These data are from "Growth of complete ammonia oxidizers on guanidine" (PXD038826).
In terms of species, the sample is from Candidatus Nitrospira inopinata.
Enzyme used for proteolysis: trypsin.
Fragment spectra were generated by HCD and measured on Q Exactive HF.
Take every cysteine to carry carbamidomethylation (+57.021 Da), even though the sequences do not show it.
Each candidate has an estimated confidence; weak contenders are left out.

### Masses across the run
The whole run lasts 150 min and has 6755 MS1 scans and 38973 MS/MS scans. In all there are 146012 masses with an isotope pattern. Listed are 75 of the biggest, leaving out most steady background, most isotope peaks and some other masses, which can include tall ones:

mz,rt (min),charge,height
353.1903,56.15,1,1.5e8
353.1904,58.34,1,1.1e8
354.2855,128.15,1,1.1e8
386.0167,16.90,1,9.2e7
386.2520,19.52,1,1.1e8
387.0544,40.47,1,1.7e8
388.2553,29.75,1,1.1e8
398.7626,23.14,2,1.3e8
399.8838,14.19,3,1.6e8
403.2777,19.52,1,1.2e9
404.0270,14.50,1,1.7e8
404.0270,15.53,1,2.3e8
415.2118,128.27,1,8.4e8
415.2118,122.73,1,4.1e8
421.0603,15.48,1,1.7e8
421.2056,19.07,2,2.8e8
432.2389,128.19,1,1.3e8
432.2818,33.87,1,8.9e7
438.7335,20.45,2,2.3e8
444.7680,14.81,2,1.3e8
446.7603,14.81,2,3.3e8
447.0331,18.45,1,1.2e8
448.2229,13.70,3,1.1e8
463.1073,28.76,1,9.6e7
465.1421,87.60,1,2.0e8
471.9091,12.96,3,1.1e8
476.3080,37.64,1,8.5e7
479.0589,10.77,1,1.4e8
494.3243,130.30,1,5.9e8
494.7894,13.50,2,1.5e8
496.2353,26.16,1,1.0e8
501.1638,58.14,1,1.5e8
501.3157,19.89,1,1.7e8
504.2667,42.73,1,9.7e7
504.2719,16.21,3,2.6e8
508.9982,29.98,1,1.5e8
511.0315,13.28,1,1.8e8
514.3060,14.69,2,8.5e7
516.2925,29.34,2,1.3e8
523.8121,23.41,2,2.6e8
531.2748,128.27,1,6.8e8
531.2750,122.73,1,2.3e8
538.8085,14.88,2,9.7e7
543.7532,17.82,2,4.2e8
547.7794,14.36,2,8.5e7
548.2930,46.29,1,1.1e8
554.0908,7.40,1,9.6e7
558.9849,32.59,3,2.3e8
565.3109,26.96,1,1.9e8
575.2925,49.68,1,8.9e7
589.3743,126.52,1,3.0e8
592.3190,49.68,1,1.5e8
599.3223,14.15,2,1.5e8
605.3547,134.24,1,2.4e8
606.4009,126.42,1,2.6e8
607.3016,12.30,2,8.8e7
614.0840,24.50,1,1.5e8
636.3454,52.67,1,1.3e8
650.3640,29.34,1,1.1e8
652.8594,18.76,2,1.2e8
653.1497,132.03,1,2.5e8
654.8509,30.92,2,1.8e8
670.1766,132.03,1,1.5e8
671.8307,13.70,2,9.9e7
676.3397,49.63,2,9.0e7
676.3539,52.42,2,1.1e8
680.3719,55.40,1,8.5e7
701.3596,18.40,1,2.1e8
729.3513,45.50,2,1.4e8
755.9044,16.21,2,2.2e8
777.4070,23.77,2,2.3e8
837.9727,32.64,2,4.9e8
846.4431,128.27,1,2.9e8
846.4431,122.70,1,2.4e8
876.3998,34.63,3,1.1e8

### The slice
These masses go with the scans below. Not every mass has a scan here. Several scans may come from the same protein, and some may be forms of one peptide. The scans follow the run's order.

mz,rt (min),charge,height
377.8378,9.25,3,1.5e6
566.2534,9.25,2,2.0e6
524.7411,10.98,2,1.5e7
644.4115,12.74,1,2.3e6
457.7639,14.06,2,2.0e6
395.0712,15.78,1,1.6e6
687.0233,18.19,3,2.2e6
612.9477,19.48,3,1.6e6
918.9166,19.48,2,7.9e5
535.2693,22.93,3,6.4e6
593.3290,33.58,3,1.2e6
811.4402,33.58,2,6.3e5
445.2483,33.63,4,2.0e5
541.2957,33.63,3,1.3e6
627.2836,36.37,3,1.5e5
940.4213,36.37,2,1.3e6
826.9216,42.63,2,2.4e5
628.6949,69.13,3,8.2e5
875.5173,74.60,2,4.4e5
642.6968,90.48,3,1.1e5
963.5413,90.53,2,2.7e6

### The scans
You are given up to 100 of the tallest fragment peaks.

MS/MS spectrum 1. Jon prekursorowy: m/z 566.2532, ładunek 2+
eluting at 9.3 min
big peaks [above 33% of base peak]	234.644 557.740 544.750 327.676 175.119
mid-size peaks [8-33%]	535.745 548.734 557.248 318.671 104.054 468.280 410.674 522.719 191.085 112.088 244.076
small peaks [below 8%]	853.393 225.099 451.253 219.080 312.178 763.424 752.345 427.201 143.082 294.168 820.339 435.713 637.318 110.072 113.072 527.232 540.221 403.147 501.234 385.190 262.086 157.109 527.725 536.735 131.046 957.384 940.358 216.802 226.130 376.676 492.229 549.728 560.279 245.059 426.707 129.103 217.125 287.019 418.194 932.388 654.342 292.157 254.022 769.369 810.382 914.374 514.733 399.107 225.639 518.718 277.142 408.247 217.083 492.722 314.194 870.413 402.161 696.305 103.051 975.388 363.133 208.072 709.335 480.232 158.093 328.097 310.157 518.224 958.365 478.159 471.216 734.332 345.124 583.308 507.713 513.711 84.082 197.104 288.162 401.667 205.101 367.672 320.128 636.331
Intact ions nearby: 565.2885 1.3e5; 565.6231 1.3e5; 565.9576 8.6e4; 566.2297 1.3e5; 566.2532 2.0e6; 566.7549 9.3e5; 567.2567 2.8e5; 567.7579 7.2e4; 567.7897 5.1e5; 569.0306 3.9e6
Proposed peptide: [Carbamyl]-SMTDADHRR, 0.90
Source protein: ATP synthase subunit b (atpF, A0A0S4KST1, Candidatus Nitrospira)
Peak annotations:
y1: 175.119
y3: 468.280
y4: 583.308
y4(2+): 292.157
y5: 654.342
y5(2+): 327.676
y6: 769.369
y6(2+): 385.190
y7: 870.413
y7(2+): 435.713
y8(2+): 501.234
b1: 131.046
b2: 262.086
b3: 363.133
b4: 478.159
b8: 957.384
y1-H2O: 157.109
y1-NH3: 158.093
y2-NH3: 314.194
y3-NH3: 451.253
y5-H2O: 636.331
y5-NH3: 637.318
y5-H2O(2+): 318.671
y6-NH3: 752.345
y6-NH3(2+): 376.676
y7-NH3: 853.393
y7-H2O(2+): 426.707
y7-NH3(2+): 427.201
y8-H2O(2+): 492.229
y8-NH3(2+): 492.722
b2-H2O: 244.076
b3-H2O: 345.124
b8-NH3: 940.358
a1: 103.051
precursor-H2O(2+): 557.248
precursor-NH3(2+): 557.740
TD internal: 217.083
HR internal: 294.168
TDAD internal: 403.147
ADHR internal: 480.232
immonium M: 104.054
immonium H: 110.072
immonium R-NH3: 112.088

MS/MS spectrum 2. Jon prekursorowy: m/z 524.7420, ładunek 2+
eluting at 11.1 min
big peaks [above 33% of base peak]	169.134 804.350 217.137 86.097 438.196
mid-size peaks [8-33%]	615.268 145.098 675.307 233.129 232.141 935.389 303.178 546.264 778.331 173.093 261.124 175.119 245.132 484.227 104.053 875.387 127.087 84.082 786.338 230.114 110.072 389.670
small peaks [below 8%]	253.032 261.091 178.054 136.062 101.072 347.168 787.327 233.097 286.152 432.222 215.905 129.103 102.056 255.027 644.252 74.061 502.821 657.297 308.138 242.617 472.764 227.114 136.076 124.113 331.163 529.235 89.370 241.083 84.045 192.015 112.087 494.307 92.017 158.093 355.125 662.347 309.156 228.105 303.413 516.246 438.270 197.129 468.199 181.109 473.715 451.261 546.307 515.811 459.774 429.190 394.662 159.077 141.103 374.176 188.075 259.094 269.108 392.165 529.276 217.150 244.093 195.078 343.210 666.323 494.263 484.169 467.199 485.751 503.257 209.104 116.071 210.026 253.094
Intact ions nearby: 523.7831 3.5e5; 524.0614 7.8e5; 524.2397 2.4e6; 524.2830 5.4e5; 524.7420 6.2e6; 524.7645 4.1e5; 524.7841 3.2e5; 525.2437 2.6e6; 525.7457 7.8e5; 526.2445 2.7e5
Proposed peptide: LMEENEQR, 0.99
Source protein: ATP synthase subunit b (atpF, A0A0S4KST1, Candidatus Nitrospira)
Peak annotations:
y1: 175.119
y2: 303.178
y3: 432.222
y4: 546.264
y5: 675.307
y6: 804.350
y7: 935.389
y7(2+): 468.199
b2: 245.132
b3: 374.176
y1-NH3: 158.093
y2-NH3: 286.152
y4-NH3: 529.235
y5-H2O: 657.297
y6-H2O: 786.338
y6-NH3: 787.327
a2: 217.137
ME-CO internal: 233.097
EE-H2O internal: 241.083
EN internal: 244.093
EE internal: 259.094
ME internal: 261.091
immonium E-H2O: 84.045
immonium L/I: 86.097
immonium Q: 101.072
immonium E: 102.056
immonium M: 104.053
immonium R-NH3: 112.087

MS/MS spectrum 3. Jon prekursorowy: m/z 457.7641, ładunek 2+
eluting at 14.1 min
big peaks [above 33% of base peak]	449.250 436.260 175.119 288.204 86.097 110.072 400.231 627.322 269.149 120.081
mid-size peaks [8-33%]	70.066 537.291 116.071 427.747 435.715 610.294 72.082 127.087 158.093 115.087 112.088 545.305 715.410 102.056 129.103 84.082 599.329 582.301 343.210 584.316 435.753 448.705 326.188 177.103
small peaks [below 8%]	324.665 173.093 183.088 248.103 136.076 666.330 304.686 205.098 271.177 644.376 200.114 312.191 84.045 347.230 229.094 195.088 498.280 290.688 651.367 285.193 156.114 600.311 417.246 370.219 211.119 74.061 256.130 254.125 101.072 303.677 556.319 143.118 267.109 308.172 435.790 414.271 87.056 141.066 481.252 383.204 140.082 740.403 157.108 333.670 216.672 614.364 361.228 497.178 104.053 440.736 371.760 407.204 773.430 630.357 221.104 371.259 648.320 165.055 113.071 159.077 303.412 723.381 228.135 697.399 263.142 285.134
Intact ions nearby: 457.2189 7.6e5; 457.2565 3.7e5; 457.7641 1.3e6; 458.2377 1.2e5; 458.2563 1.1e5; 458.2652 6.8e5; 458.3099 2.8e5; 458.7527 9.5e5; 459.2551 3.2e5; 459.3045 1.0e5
Proposed peptide: [Carbamyl]-RAVQEIR, 0.90
Source protein: ATP synthase subunit b (atpF, A0A0S4KST1, Candidatus Nitrospira)
Peak annotations:
y1: 175.119
y2: 288.204
y3: 417.246
y4: 545.305
y5: 644.376
y6: 715.410
b1: 200.114
b3: 370.219
b4: 498.280
b5: 627.322
b6: 740.403
y1-H2O: 157.108
y1-NH3: 158.093
y2-NH3: 271.177
y6-H2O: 697.399
b2-NH3: 254.125
b4-NH3: 481.252
b5-NH3: 610.294
b6-NH3: 723.381
a5: 599.329
precursor-NH3(2+): 449.250
immonium V: 72.082
immonium E-H2O: 84.045
immonium L/I: 86.097
immonium Q: 101.072
immonium E: 102.056
immonium R-NH3: 112.088

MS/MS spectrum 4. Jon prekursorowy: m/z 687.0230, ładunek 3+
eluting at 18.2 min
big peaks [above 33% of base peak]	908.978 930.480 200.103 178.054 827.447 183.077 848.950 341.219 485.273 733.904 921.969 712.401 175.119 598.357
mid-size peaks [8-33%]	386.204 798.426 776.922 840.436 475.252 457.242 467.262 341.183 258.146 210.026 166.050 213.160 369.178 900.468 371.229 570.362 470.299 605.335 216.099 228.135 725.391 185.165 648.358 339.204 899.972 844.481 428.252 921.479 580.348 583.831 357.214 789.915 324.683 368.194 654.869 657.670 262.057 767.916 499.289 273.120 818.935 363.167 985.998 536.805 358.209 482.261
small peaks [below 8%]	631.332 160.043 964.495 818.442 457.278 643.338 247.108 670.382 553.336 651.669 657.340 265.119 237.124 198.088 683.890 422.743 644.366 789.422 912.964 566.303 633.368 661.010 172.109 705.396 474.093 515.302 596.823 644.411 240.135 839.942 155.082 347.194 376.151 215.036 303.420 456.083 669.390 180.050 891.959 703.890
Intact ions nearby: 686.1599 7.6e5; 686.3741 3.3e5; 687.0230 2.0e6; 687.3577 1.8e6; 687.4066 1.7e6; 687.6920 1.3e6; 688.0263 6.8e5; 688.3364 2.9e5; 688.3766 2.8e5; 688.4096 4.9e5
Proposed peptide: not identified

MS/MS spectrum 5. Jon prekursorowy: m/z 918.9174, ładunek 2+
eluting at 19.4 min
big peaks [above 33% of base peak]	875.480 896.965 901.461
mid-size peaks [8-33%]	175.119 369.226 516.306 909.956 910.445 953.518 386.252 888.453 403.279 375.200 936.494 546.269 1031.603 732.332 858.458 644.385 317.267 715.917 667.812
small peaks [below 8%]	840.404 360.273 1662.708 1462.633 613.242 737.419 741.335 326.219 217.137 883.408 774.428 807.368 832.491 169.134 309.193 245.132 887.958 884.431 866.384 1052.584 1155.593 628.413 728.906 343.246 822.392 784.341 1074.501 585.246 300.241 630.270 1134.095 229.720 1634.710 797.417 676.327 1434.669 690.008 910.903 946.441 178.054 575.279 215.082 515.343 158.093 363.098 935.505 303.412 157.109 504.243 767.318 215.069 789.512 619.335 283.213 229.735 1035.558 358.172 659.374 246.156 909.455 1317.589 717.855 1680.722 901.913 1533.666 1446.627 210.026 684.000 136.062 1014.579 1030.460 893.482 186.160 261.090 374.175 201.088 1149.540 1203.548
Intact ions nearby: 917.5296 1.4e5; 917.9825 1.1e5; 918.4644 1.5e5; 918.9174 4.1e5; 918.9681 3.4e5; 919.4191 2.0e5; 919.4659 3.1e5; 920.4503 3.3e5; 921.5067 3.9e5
Compared with scan 2, this peptide measures about 788.35 Da heavier. The peaks in common include scan 2's b2, b3 and y1.
Proposed peptide: LMEENEQRMTAEAER, 0.99
Source protein: ATP synthase subunit b (atpF, A0A0S4KST1, Candidatus Nitrospira)
Peak annotations:
y1: 175.119
y3: 375.200
y4: 504.243
y5: 575.279
y6: 676.327
y7: 807.368
y9(2+): 546.269
y11(2+): 667.812
y12(2+): 732.332
b2: 245.132
b3: 374.175
b8: 1030.460
b12: 1462.633
b13: 1533.666
b14: 1662.708
y1-H2O: 157.109
y1-NH3: 158.093
y3-NH3: 358.172
y8-NH3: 946.441
y9-NH3: 1074.501
y10-NH3: 1203.548
y11-NH3: 1317.589
y12-NH3: 1446.627
a2: 217.137
a14: 1634.710

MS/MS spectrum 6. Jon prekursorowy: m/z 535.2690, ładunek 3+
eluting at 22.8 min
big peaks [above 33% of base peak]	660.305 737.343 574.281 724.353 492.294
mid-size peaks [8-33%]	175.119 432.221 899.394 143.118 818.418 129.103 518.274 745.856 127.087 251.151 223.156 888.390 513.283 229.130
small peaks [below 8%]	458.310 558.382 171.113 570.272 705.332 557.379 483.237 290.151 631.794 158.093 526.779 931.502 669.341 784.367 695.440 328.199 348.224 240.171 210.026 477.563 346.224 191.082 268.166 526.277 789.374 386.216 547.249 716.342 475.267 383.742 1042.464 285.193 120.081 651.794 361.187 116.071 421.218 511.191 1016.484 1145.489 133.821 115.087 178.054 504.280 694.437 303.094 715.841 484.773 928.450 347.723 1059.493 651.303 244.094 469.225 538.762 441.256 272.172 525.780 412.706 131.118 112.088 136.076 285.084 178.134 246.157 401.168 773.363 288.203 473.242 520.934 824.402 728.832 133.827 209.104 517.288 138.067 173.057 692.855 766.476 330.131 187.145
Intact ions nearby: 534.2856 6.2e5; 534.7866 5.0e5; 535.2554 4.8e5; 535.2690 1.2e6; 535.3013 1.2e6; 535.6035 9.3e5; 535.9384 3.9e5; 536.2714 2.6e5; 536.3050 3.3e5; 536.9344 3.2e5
Proposed peptide: IK[Carbamyl]GDAMREIDQER, 0.80; or [Carbamyl]-IKGDAMREIDQER, 0.10
Too few site-determining ions to place the modification firmly.
Source protein: ATP synthase subunit b (atpF, A0A0S4KST1, Candidatus Nitrospira)
Peak annotations, assuming the first:
y1: 175.119
y3: 432.221
y4: 547.249
y6: 789.374
y7(2+): 473.242
y8(2+): 538.762
y9(2+): 574.281
y10(2+): 631.794
y11(2+): 660.305
y12(2+): 745.856
b2: 285.193
y1-NH3: 158.093
y7-NH3: 928.450
y8-NH3: 1059.493
y11-H2O(2+): 651.303
y11-NH3(2+): 651.794
y12-NH3(2+): 737.343
b2-NH3: 268.166
GD internal: 173.057
K[Carbamyl]G internal: 229.130
DQ internal: 244.094
immonium R-NH3: 112.088

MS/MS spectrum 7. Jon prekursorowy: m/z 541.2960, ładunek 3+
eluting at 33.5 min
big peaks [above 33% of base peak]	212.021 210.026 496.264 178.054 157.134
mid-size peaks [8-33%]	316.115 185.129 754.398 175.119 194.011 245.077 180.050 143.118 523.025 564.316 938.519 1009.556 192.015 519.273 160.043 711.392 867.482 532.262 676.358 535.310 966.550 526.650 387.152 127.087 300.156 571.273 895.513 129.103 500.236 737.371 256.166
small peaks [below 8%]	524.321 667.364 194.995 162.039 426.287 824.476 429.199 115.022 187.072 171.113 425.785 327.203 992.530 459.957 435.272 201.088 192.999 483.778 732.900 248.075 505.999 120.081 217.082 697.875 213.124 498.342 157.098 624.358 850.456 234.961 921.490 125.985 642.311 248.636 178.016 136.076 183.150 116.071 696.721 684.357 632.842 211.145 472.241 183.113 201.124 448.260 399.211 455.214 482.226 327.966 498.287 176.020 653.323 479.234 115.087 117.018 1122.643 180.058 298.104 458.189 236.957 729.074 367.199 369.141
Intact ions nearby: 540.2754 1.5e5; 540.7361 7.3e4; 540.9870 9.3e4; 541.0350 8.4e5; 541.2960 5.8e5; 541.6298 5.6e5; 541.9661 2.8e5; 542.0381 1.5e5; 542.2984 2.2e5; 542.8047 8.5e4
Proposed peptide: LADEALAALSK[Carbamyl]PSHR, 0.85
Source protein: ATP synthase subunit b (atpF, A0A0S4KST1, Candidatus Nitrospira)
Peak annotations:
y1: 175.119
y3: 399.211
y4: 496.264
y4(2+): 248.636
y5: 667.364
y6: 754.398
y7: 867.482
y8: 938.519
y9: 1009.556
y10: 1122.643
b2: 185.129
b3: 300.156
b4: 429.199
b5: 500.236
b7: 684.357
y4-NH3: 479.234
y8-NH3: 921.490
y9-NH3: 992.530
b5-H2O: 482.226
a2: 157.134
a5: 472.241
ALA internal: 256.166
ADE-H2O internal: 298.104
ADE internal: 316.115
ALAA internal: 327.203
ADEA internal: 387.152

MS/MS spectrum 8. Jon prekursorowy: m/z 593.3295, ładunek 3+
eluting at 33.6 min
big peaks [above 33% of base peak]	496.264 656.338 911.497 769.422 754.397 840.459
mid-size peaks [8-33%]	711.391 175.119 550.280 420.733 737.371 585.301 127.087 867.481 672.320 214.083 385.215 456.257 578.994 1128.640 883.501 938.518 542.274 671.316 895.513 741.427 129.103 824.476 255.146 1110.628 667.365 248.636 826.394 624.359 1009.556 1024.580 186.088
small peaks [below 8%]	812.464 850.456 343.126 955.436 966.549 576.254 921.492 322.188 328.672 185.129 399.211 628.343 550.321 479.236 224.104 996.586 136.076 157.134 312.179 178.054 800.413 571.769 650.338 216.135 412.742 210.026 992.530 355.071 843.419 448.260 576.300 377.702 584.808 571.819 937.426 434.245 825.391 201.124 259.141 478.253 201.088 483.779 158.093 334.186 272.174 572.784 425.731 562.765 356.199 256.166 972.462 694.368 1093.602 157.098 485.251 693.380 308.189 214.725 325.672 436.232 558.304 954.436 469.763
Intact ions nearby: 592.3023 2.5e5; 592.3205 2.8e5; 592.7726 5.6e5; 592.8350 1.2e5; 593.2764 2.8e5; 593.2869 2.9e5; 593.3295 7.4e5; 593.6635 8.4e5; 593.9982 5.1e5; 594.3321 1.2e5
Relative to scan 7, this peptide measures about 156.10 Da heavier. Recurring here: scan 7's y3, y4, y4(2+), y5, y6, y7, y8 and y9. Shifted by that mass: scan 7's b3 to 456.257 (b4 here), b4 to 585.301 (b5 here), b5 to 656.338 (b6 here), b7 to 840.459 (b8 here).
Proposed peptide: RLADEALAALSK[Carbamyl]PSHR, 0.90
Source protein: ATP synthase subunit b (atpF, A0A0S4KST1, Candidatus Nitrospira)
Peak annotations:
y1: 175.119
y2: 312.179
y3: 399.211
y4: 496.264
y4(2+): 248.636
y5: 667.365
y5(2+): 334.186
y6: 754.397
y6(2+): 377.702
y7: 867.481
y7(2+): 434.245
y8: 938.518
y8(2+): 469.763
y9: 1009.556
b4: 456.257
b5: 585.301
b6: 656.338
b6(2+): 328.672
b7: 769.422
b7(2+): 385.215
b8: 840.459
b8(2+): 420.733
b9: 911.497
b10: 1024.580
y1-NH3: 158.093
y4-H2O: 478.253
y4-NH3: 479.236
y5-NH3: 650.338
y5-NH3(2+): 325.672
y6-NH3: 737.371
y7-NH3: 850.456
y7-NH3(2+): 425.731
y8-NH3: 921.492
y9-NH3: 992.530
b2-NH3(2+): 127.087
b11-H2O: 1093.602
a6: 628.343
a7: 741.427
a8: 812.464
a9: 883.501
a10: 996.586
LA-CO internal: 157.134
LA internal: 185.129
EA internal: 201.088
LS internal: 201.124
ALA internal: 256.166
SK[Carbamyl] internal: 259.141

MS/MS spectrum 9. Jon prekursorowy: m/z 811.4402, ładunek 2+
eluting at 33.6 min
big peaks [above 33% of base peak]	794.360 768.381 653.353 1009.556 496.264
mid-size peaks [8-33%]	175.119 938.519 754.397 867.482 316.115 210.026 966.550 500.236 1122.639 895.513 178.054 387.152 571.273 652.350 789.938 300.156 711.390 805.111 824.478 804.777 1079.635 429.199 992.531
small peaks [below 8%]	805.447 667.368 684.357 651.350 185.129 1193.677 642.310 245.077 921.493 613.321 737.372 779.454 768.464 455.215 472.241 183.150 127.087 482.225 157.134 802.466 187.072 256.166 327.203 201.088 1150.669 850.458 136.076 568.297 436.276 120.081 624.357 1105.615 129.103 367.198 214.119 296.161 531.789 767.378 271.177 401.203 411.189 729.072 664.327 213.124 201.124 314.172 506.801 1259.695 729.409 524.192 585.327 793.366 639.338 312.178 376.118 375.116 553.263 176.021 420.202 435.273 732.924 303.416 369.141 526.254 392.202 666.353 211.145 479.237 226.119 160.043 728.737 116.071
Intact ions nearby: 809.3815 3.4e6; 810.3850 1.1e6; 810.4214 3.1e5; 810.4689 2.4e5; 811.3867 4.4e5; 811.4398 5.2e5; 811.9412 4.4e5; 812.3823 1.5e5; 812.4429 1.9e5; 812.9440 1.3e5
Same neutral mass as scan 7, in a different charge state and at about the same time. The peaks in common include scan 7's y1, y4, y5, y6, y7, y8, y9 and y10.
Proposed peptide: LADEALAALSK[Carbamyl]PSHR, 0.90
Source protein: ATP synthase subunit b (atpF, A0A0S4KST1, Candidatus Nitrospira)
Peak annotations:
y1: 175.119
y2: 312.178
y4: 496.264
y5: 667.368
y6: 754.397
y7: 867.482
y8: 938.519
y9: 1009.556
y10: 1122.639
y11: 1193.677
b2: 185.129
b3: 300.156
b4: 429.199
b5: 500.236
b6: 613.321
b7: 684.357
y4-NH3: 479.237
y8-NH3: 921.493
y9-NH3: 992.531
y10-NH3: 1105.615
y12-NH3(2+): 653.353
b4-H2O: 411.189
b5-H2O: 482.225
b7-H2O: 666.353
a2: 157.134
a4: 401.203
a5: 472.241
a6: 585.327
ALA internal: 256.166
EAL-H2O internal: 296.161
EAL internal: 314.172
ADE internal: 316.115
ALAA internal: 327.203
ADEA internal: 387.152

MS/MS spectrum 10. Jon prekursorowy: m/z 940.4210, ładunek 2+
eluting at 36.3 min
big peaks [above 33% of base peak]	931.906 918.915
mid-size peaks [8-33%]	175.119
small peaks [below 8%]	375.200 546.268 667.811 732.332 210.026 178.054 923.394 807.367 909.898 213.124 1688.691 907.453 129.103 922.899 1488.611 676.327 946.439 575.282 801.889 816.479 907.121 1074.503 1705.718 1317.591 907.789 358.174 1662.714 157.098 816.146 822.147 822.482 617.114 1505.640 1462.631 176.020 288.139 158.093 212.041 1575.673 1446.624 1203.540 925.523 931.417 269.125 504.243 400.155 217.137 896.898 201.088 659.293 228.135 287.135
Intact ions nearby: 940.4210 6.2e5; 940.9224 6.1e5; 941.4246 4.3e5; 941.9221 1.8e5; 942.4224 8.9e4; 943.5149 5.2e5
Relative to scan 5, the neutral mass is about 43.01 Da heavier. Recurring here: that scan's y3, y4, y5, y6, y7, y9(2+), y11(2+) and y12(2+). Shifted by that mass: that scan's b2 to 288.139, b12 to 1505.640, b14 to 1705.718.
Proposed peptide: [Carbamyl]-LMEENEQRMTAEAER, 0.90
Source protein: ATP synthase subunit b (atpF, A0A0S4KST1, Candidatus Nitrospira)
Peak annotations:
y1: 175.119
y3: 375.200
y4: 504.243
y5: 575.282
y6: 676.327
y7: 807.367
y9(2+): 546.268
y11(2+): 667.811
y12(2+): 732.332
b1: 157.098
b2: 288.139
b12: 1505.640
b14: 1705.718
y1-NH3: 158.093
y2-NH3: 287.135
y3-NH3: 358.174
y8-NH3: 946.439
y9-NH3: 1074.503
y10-NH3: 1203.540
y11-NH3: 1317.591
y12-NH3: 1446.624
y13-NH3: 1575.673
b12-NH3: 1488.611
b14-NH3: 1688.691
a1: 129.103
precursor-H2O(2+): 931.417
precursor-NH3(2+): 931.906
AE internal: 201.088

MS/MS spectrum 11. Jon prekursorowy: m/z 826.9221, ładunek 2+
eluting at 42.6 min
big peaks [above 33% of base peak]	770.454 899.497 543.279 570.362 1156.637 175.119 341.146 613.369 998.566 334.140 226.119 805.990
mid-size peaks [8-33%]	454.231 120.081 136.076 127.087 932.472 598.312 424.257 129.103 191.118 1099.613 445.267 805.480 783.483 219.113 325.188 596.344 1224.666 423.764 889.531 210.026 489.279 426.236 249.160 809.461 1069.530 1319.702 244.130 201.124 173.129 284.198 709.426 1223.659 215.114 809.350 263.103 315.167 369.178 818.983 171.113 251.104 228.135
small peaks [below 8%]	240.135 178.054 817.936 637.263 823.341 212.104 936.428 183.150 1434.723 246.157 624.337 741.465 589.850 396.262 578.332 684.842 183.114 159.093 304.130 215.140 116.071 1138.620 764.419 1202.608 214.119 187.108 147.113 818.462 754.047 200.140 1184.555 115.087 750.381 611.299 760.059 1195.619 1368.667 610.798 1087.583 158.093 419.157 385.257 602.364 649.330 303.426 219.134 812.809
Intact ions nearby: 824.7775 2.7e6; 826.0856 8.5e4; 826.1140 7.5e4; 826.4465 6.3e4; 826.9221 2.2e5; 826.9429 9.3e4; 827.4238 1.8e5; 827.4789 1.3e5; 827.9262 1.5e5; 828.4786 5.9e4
Proposed peptide: AFDYGTVEPALGGTVR, 0.99
Source protein: Nucleotide-binding protein NITINOP_0307 (NITINOP_0307, A0A0S4KLL0, Candidatus Nitrospira)
Peak annotations:
y1: 175.119
y5: 489.279
y6: 602.364
y8: 770.454
y9: 899.497
y10: 998.566
y11: 1099.613
y12: 1156.637
y13: 1319.702
y14: 1434.723
b2: 219.113
b3: 334.140
y1-NH3: 158.093
y12-H2O: 1138.620
b6-H2O: 637.263
a2: 191.118
LGG internal: 228.135
GGTV internal: 315.167
immonium F: 120.081
immonium Y: 136.076

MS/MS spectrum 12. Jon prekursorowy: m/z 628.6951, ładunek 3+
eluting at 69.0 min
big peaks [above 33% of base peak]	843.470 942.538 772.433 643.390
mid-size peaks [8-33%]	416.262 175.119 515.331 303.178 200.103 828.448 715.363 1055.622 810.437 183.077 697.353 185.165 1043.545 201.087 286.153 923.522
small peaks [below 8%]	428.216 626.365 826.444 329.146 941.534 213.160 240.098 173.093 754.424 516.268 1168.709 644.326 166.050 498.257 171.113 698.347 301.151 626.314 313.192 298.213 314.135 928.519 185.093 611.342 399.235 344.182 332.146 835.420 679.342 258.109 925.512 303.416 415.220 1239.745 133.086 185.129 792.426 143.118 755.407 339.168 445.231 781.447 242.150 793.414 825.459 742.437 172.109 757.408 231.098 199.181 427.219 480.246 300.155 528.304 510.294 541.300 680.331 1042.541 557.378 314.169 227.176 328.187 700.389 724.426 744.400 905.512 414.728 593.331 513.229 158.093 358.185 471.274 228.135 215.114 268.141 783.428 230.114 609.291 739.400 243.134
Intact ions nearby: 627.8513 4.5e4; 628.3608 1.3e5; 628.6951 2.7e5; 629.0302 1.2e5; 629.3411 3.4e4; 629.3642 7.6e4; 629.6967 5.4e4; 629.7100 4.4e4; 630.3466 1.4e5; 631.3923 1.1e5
Proposed peptide: AQTTELALLVAEQVLQR via the M+1 peak, 0.99
Source protein: ATP synthase subunit b (atpF, A0A0S4KST1, Candidatus Nitrospira)
Peak annotations:
y1: 175.119
y2: 303.178
y3: 416.262
y4: 515.331
y5: 643.390
y6: 772.433
y7: 843.470
y8: 942.538
y9: 1055.622
y10: 1168.709
y11: 1239.745
b2: 200.103
b3: 301.151
b6: 644.326
b7: 715.363
b8: 828.448
b9: 941.534
y1-NH3: 158.093
y2-NH3: 286.153
y3-NH3: 399.235
y5-NH3: 626.365
y6-H2O: 754.424
y6-NH3: 755.407
y7-H2O: 825.459
y7-NH3: 826.444
y8-NH3: 925.512
b2-NH3: 183.077
b5-H2O: 513.229
b6-H2O: 626.314
b7-H2O: 697.353
b8-H2O: 810.437
b9-H2O: 923.522
a2: 172.109
VA-CO internal: 143.118
VA internal: 171.113
AE-CO internal: 173.093
LA internal: 185.129
LV-CO internal: 185.165
LL-CO internal: 199.181
AE internal: 201.087
LV internal: 213.160
LL internal: 227.176
QV internal: 228.135
QT internal: 230.114
TE internal: 231.098
EQ-H2O internal: 240.098
LQ internal: 242.150
EL internal: 243.134
EQ internal: 258.109
LAL internal: 298.213
VAE internal: 300.155
TTE-H2O internal: 314.135
AEQ internal: 329.146
TTE internal: 332.146
TEL internal: 344.182
TELA internal: 415.220
VAEQ internal: 428.216
TTEL internal: 445.231

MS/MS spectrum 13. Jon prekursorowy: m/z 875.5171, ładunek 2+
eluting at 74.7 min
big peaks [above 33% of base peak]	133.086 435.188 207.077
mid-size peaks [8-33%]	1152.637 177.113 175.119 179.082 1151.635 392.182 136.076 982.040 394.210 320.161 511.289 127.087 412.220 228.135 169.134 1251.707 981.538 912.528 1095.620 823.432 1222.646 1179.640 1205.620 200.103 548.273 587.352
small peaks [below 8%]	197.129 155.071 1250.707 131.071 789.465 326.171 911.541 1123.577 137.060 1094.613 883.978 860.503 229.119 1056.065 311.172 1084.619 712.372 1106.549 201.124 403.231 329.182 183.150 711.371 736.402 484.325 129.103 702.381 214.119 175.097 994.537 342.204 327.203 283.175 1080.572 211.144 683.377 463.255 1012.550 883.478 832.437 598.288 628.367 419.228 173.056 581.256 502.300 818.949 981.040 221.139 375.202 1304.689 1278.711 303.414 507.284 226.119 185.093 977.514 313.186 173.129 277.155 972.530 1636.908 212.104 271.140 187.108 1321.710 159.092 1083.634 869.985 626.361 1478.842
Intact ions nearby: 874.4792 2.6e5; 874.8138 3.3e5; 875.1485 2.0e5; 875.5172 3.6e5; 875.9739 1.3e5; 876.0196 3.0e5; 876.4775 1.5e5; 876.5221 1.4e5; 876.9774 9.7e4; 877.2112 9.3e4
Proposed peptide: unknown

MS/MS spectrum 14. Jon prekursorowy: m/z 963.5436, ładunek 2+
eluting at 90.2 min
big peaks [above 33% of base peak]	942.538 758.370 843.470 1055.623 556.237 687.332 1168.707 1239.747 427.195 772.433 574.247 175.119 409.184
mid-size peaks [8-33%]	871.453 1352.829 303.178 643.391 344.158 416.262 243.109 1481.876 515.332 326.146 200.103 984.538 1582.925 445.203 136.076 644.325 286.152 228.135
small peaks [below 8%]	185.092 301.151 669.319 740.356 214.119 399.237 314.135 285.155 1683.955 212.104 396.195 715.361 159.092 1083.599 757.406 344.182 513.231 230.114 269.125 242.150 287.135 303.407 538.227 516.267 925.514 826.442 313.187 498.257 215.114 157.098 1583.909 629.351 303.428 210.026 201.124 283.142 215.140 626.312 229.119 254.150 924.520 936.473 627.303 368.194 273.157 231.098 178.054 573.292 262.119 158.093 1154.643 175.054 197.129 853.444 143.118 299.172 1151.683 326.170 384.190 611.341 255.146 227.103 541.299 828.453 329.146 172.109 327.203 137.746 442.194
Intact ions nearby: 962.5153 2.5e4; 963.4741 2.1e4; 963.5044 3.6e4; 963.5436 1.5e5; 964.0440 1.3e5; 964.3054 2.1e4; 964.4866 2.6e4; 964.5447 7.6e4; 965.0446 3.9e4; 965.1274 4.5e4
Proposed peptide: [Carbamyl]-AQTTELALLVAEQVLQR, 0.85
Source protein: ATP synthase subunit b (atpF, A0A0S4KST1, Candidatus Nitrospira)
Peak annotations:
y1: 175.119
y2: 303.178
y3: 416.262
y4: 515.332
y5: 643.391
y6: 772.433
y7: 843.470
y8: 942.538
y9: 1055.623
y10: 1168.707
y11: 1239.747
y12: 1352.829
y13: 1481.876
y14: 1582.925
y15: 1683.955
b2: 243.109
b3: 344.158
b4: 445.203
b5: 574.247
b6: 687.332
b7: 758.370
b8: 871.453
b9: 984.538
b10: 1083.599
b11: 1154.643
y1-NH3: 158.093
y2-NH3: 286.152
y3-NH3: 399.237
y7-NH3: 826.442
y8-H2O: 924.520
y8-NH3: 925.514
y10-NH3: 1151.683
b3-H2O: 326.146
b4-H2O: 427.195
b5-H2O: 556.237
b6-H2O: 669.319
b7-H2O: 740.356
b8-H2O: 853.444
a2: 215.114
QT-H2O internal: 212.104
QV internal: 228.135
QT internal: 230.114
TE internal: 231.098
LQ internal: 242.150
TEL-H2O internal: 326.170
AEQ internal: 329.146
TEL internal: 344.182

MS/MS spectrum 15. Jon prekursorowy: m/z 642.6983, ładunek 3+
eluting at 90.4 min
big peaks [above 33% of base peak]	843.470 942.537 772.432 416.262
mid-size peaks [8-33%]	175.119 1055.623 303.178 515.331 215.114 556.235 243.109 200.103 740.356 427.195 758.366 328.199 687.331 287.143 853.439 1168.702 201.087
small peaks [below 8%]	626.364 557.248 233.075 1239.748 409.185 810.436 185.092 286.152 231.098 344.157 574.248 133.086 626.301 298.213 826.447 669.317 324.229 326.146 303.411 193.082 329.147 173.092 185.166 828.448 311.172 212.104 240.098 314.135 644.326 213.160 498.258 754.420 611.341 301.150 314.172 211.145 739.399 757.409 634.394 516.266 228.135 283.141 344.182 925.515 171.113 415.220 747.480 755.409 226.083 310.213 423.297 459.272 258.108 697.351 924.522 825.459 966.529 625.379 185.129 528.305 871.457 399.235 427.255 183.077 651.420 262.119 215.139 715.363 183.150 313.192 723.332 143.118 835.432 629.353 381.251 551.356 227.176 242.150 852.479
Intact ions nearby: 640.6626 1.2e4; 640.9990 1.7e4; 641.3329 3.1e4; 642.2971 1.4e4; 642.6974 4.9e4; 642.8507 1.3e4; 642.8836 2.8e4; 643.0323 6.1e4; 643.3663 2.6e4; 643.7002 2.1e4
Proposed peptide: [Carbamyl]-AQTTELALLVAEQVLQR, 0.50
Source protein: ATP synthase subunit b (atpF, A0A0S4KST1, Candidatus Nitrospira), if the peptide is right
Peak annotations:
y1: 175.119
y2: 303.178
y3: 416.262
y4: 515.331
y6: 772.432
y7: 843.470
y8: 942.537
y9: 1055.623
y10: 1168.702
y11: 1239.748
b2: 243.109
b3: 344.157
b5: 574.248
b6: 687.331
b7: 758.366
b8: 871.457
y2-NH3: 286.152
y3-NH3: 399.235
y5-NH3: 626.364
y6-H2O: 754.420
y6-NH3: 755.409
y7-H2O: 825.459
y7-NH3: 826.447
y8-H2O: 924.522
y8-NH3: 925.515
b2-NH3: 226.083
b3-H2O: 326.146
b4-H2O: 427.195
b5-H2O: 556.235
b6-H2O: 669.317
b7-H2O: 740.356
b8-H2O: 853.439
b9-H2O: 966.529
a2: 215.114
VA-CO internal: 143.118
VA internal: 171.113
AE-CO internal: 173.092
AE-H2O internal: 183.077
LA internal: 185.129
LV-CO internal: 185.166
AE internal: 201.087
LV internal: 213.160
LL internal: 227.176
QV internal: 228.135
TE internal: 231.098
EQ-H2O internal: 240.098
LQ internal: 242.150
EQ internal: 258.108
LAL internal: 298.213
ELA internal: 314.172
AEQ internal: 329.147
TEL internal: 344.182
TELA internal: 415.220
ELAL internal: 427.255

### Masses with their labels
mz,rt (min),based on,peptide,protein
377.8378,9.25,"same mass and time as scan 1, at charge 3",[Carbamyl]-SMTDADHRR,atpF
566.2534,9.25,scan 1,[Carbamyl]-SMTDADHRR,atpF
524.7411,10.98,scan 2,LMEENEQR,atpF
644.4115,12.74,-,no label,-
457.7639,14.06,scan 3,[Carbamyl]-RAVQEIR,atpF
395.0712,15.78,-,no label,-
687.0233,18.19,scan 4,no label,-
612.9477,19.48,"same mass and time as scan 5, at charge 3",LMEENEQRMTAEAER,atpF
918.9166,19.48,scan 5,LMEENEQRMTAEAER,atpF
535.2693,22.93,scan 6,IK[Carbamyl]GDAMREIDQER (site uncertain),atpF
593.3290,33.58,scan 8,RLADEALAALSK[Carbamyl]PSHR,atpF
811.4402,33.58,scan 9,LADEALAALSK[Carbamyl]PSHR,atpF
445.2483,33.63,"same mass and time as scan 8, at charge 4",RLADEALAALSK[Carbamyl]PSHR,atpF
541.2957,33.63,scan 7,LADEALAALSK[Carbamyl]PSHR,atpF
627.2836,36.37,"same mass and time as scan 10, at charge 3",[Carbamyl]-LMEENEQRMTAEAER,atpF
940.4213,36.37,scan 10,[Carbamyl]-LMEENEQRMTAEAER,atpF
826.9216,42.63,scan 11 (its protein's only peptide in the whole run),AFDYGTVEPALGGTVR,Nucleotide-binding protein NITINOP_0307 (A0A0S4KLL0) (rests on one peptide)
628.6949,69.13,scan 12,AQTTELALLVAEQVLQR via the M+1 peak,atpF
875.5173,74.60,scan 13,no label,-
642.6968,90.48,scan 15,[Carbamyl]-AQTTELALLVAEQVLQR (only a guess),"atpF, if the peptide is right"
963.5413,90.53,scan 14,[Carbamyl]-AQTTELALLVAEQVLQR,atpF

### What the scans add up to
- Scans 1, 2, 3, 5, 6, 7, 8, 9, 10, 12 and 14: 8 peptides of ATP synthase subunit b (atpF, A0A0S4KST1, Candidatus Nitrospira). These scans cover residues 92-119 and 121-168 of its 168 residues. Scan 15 may belong here too.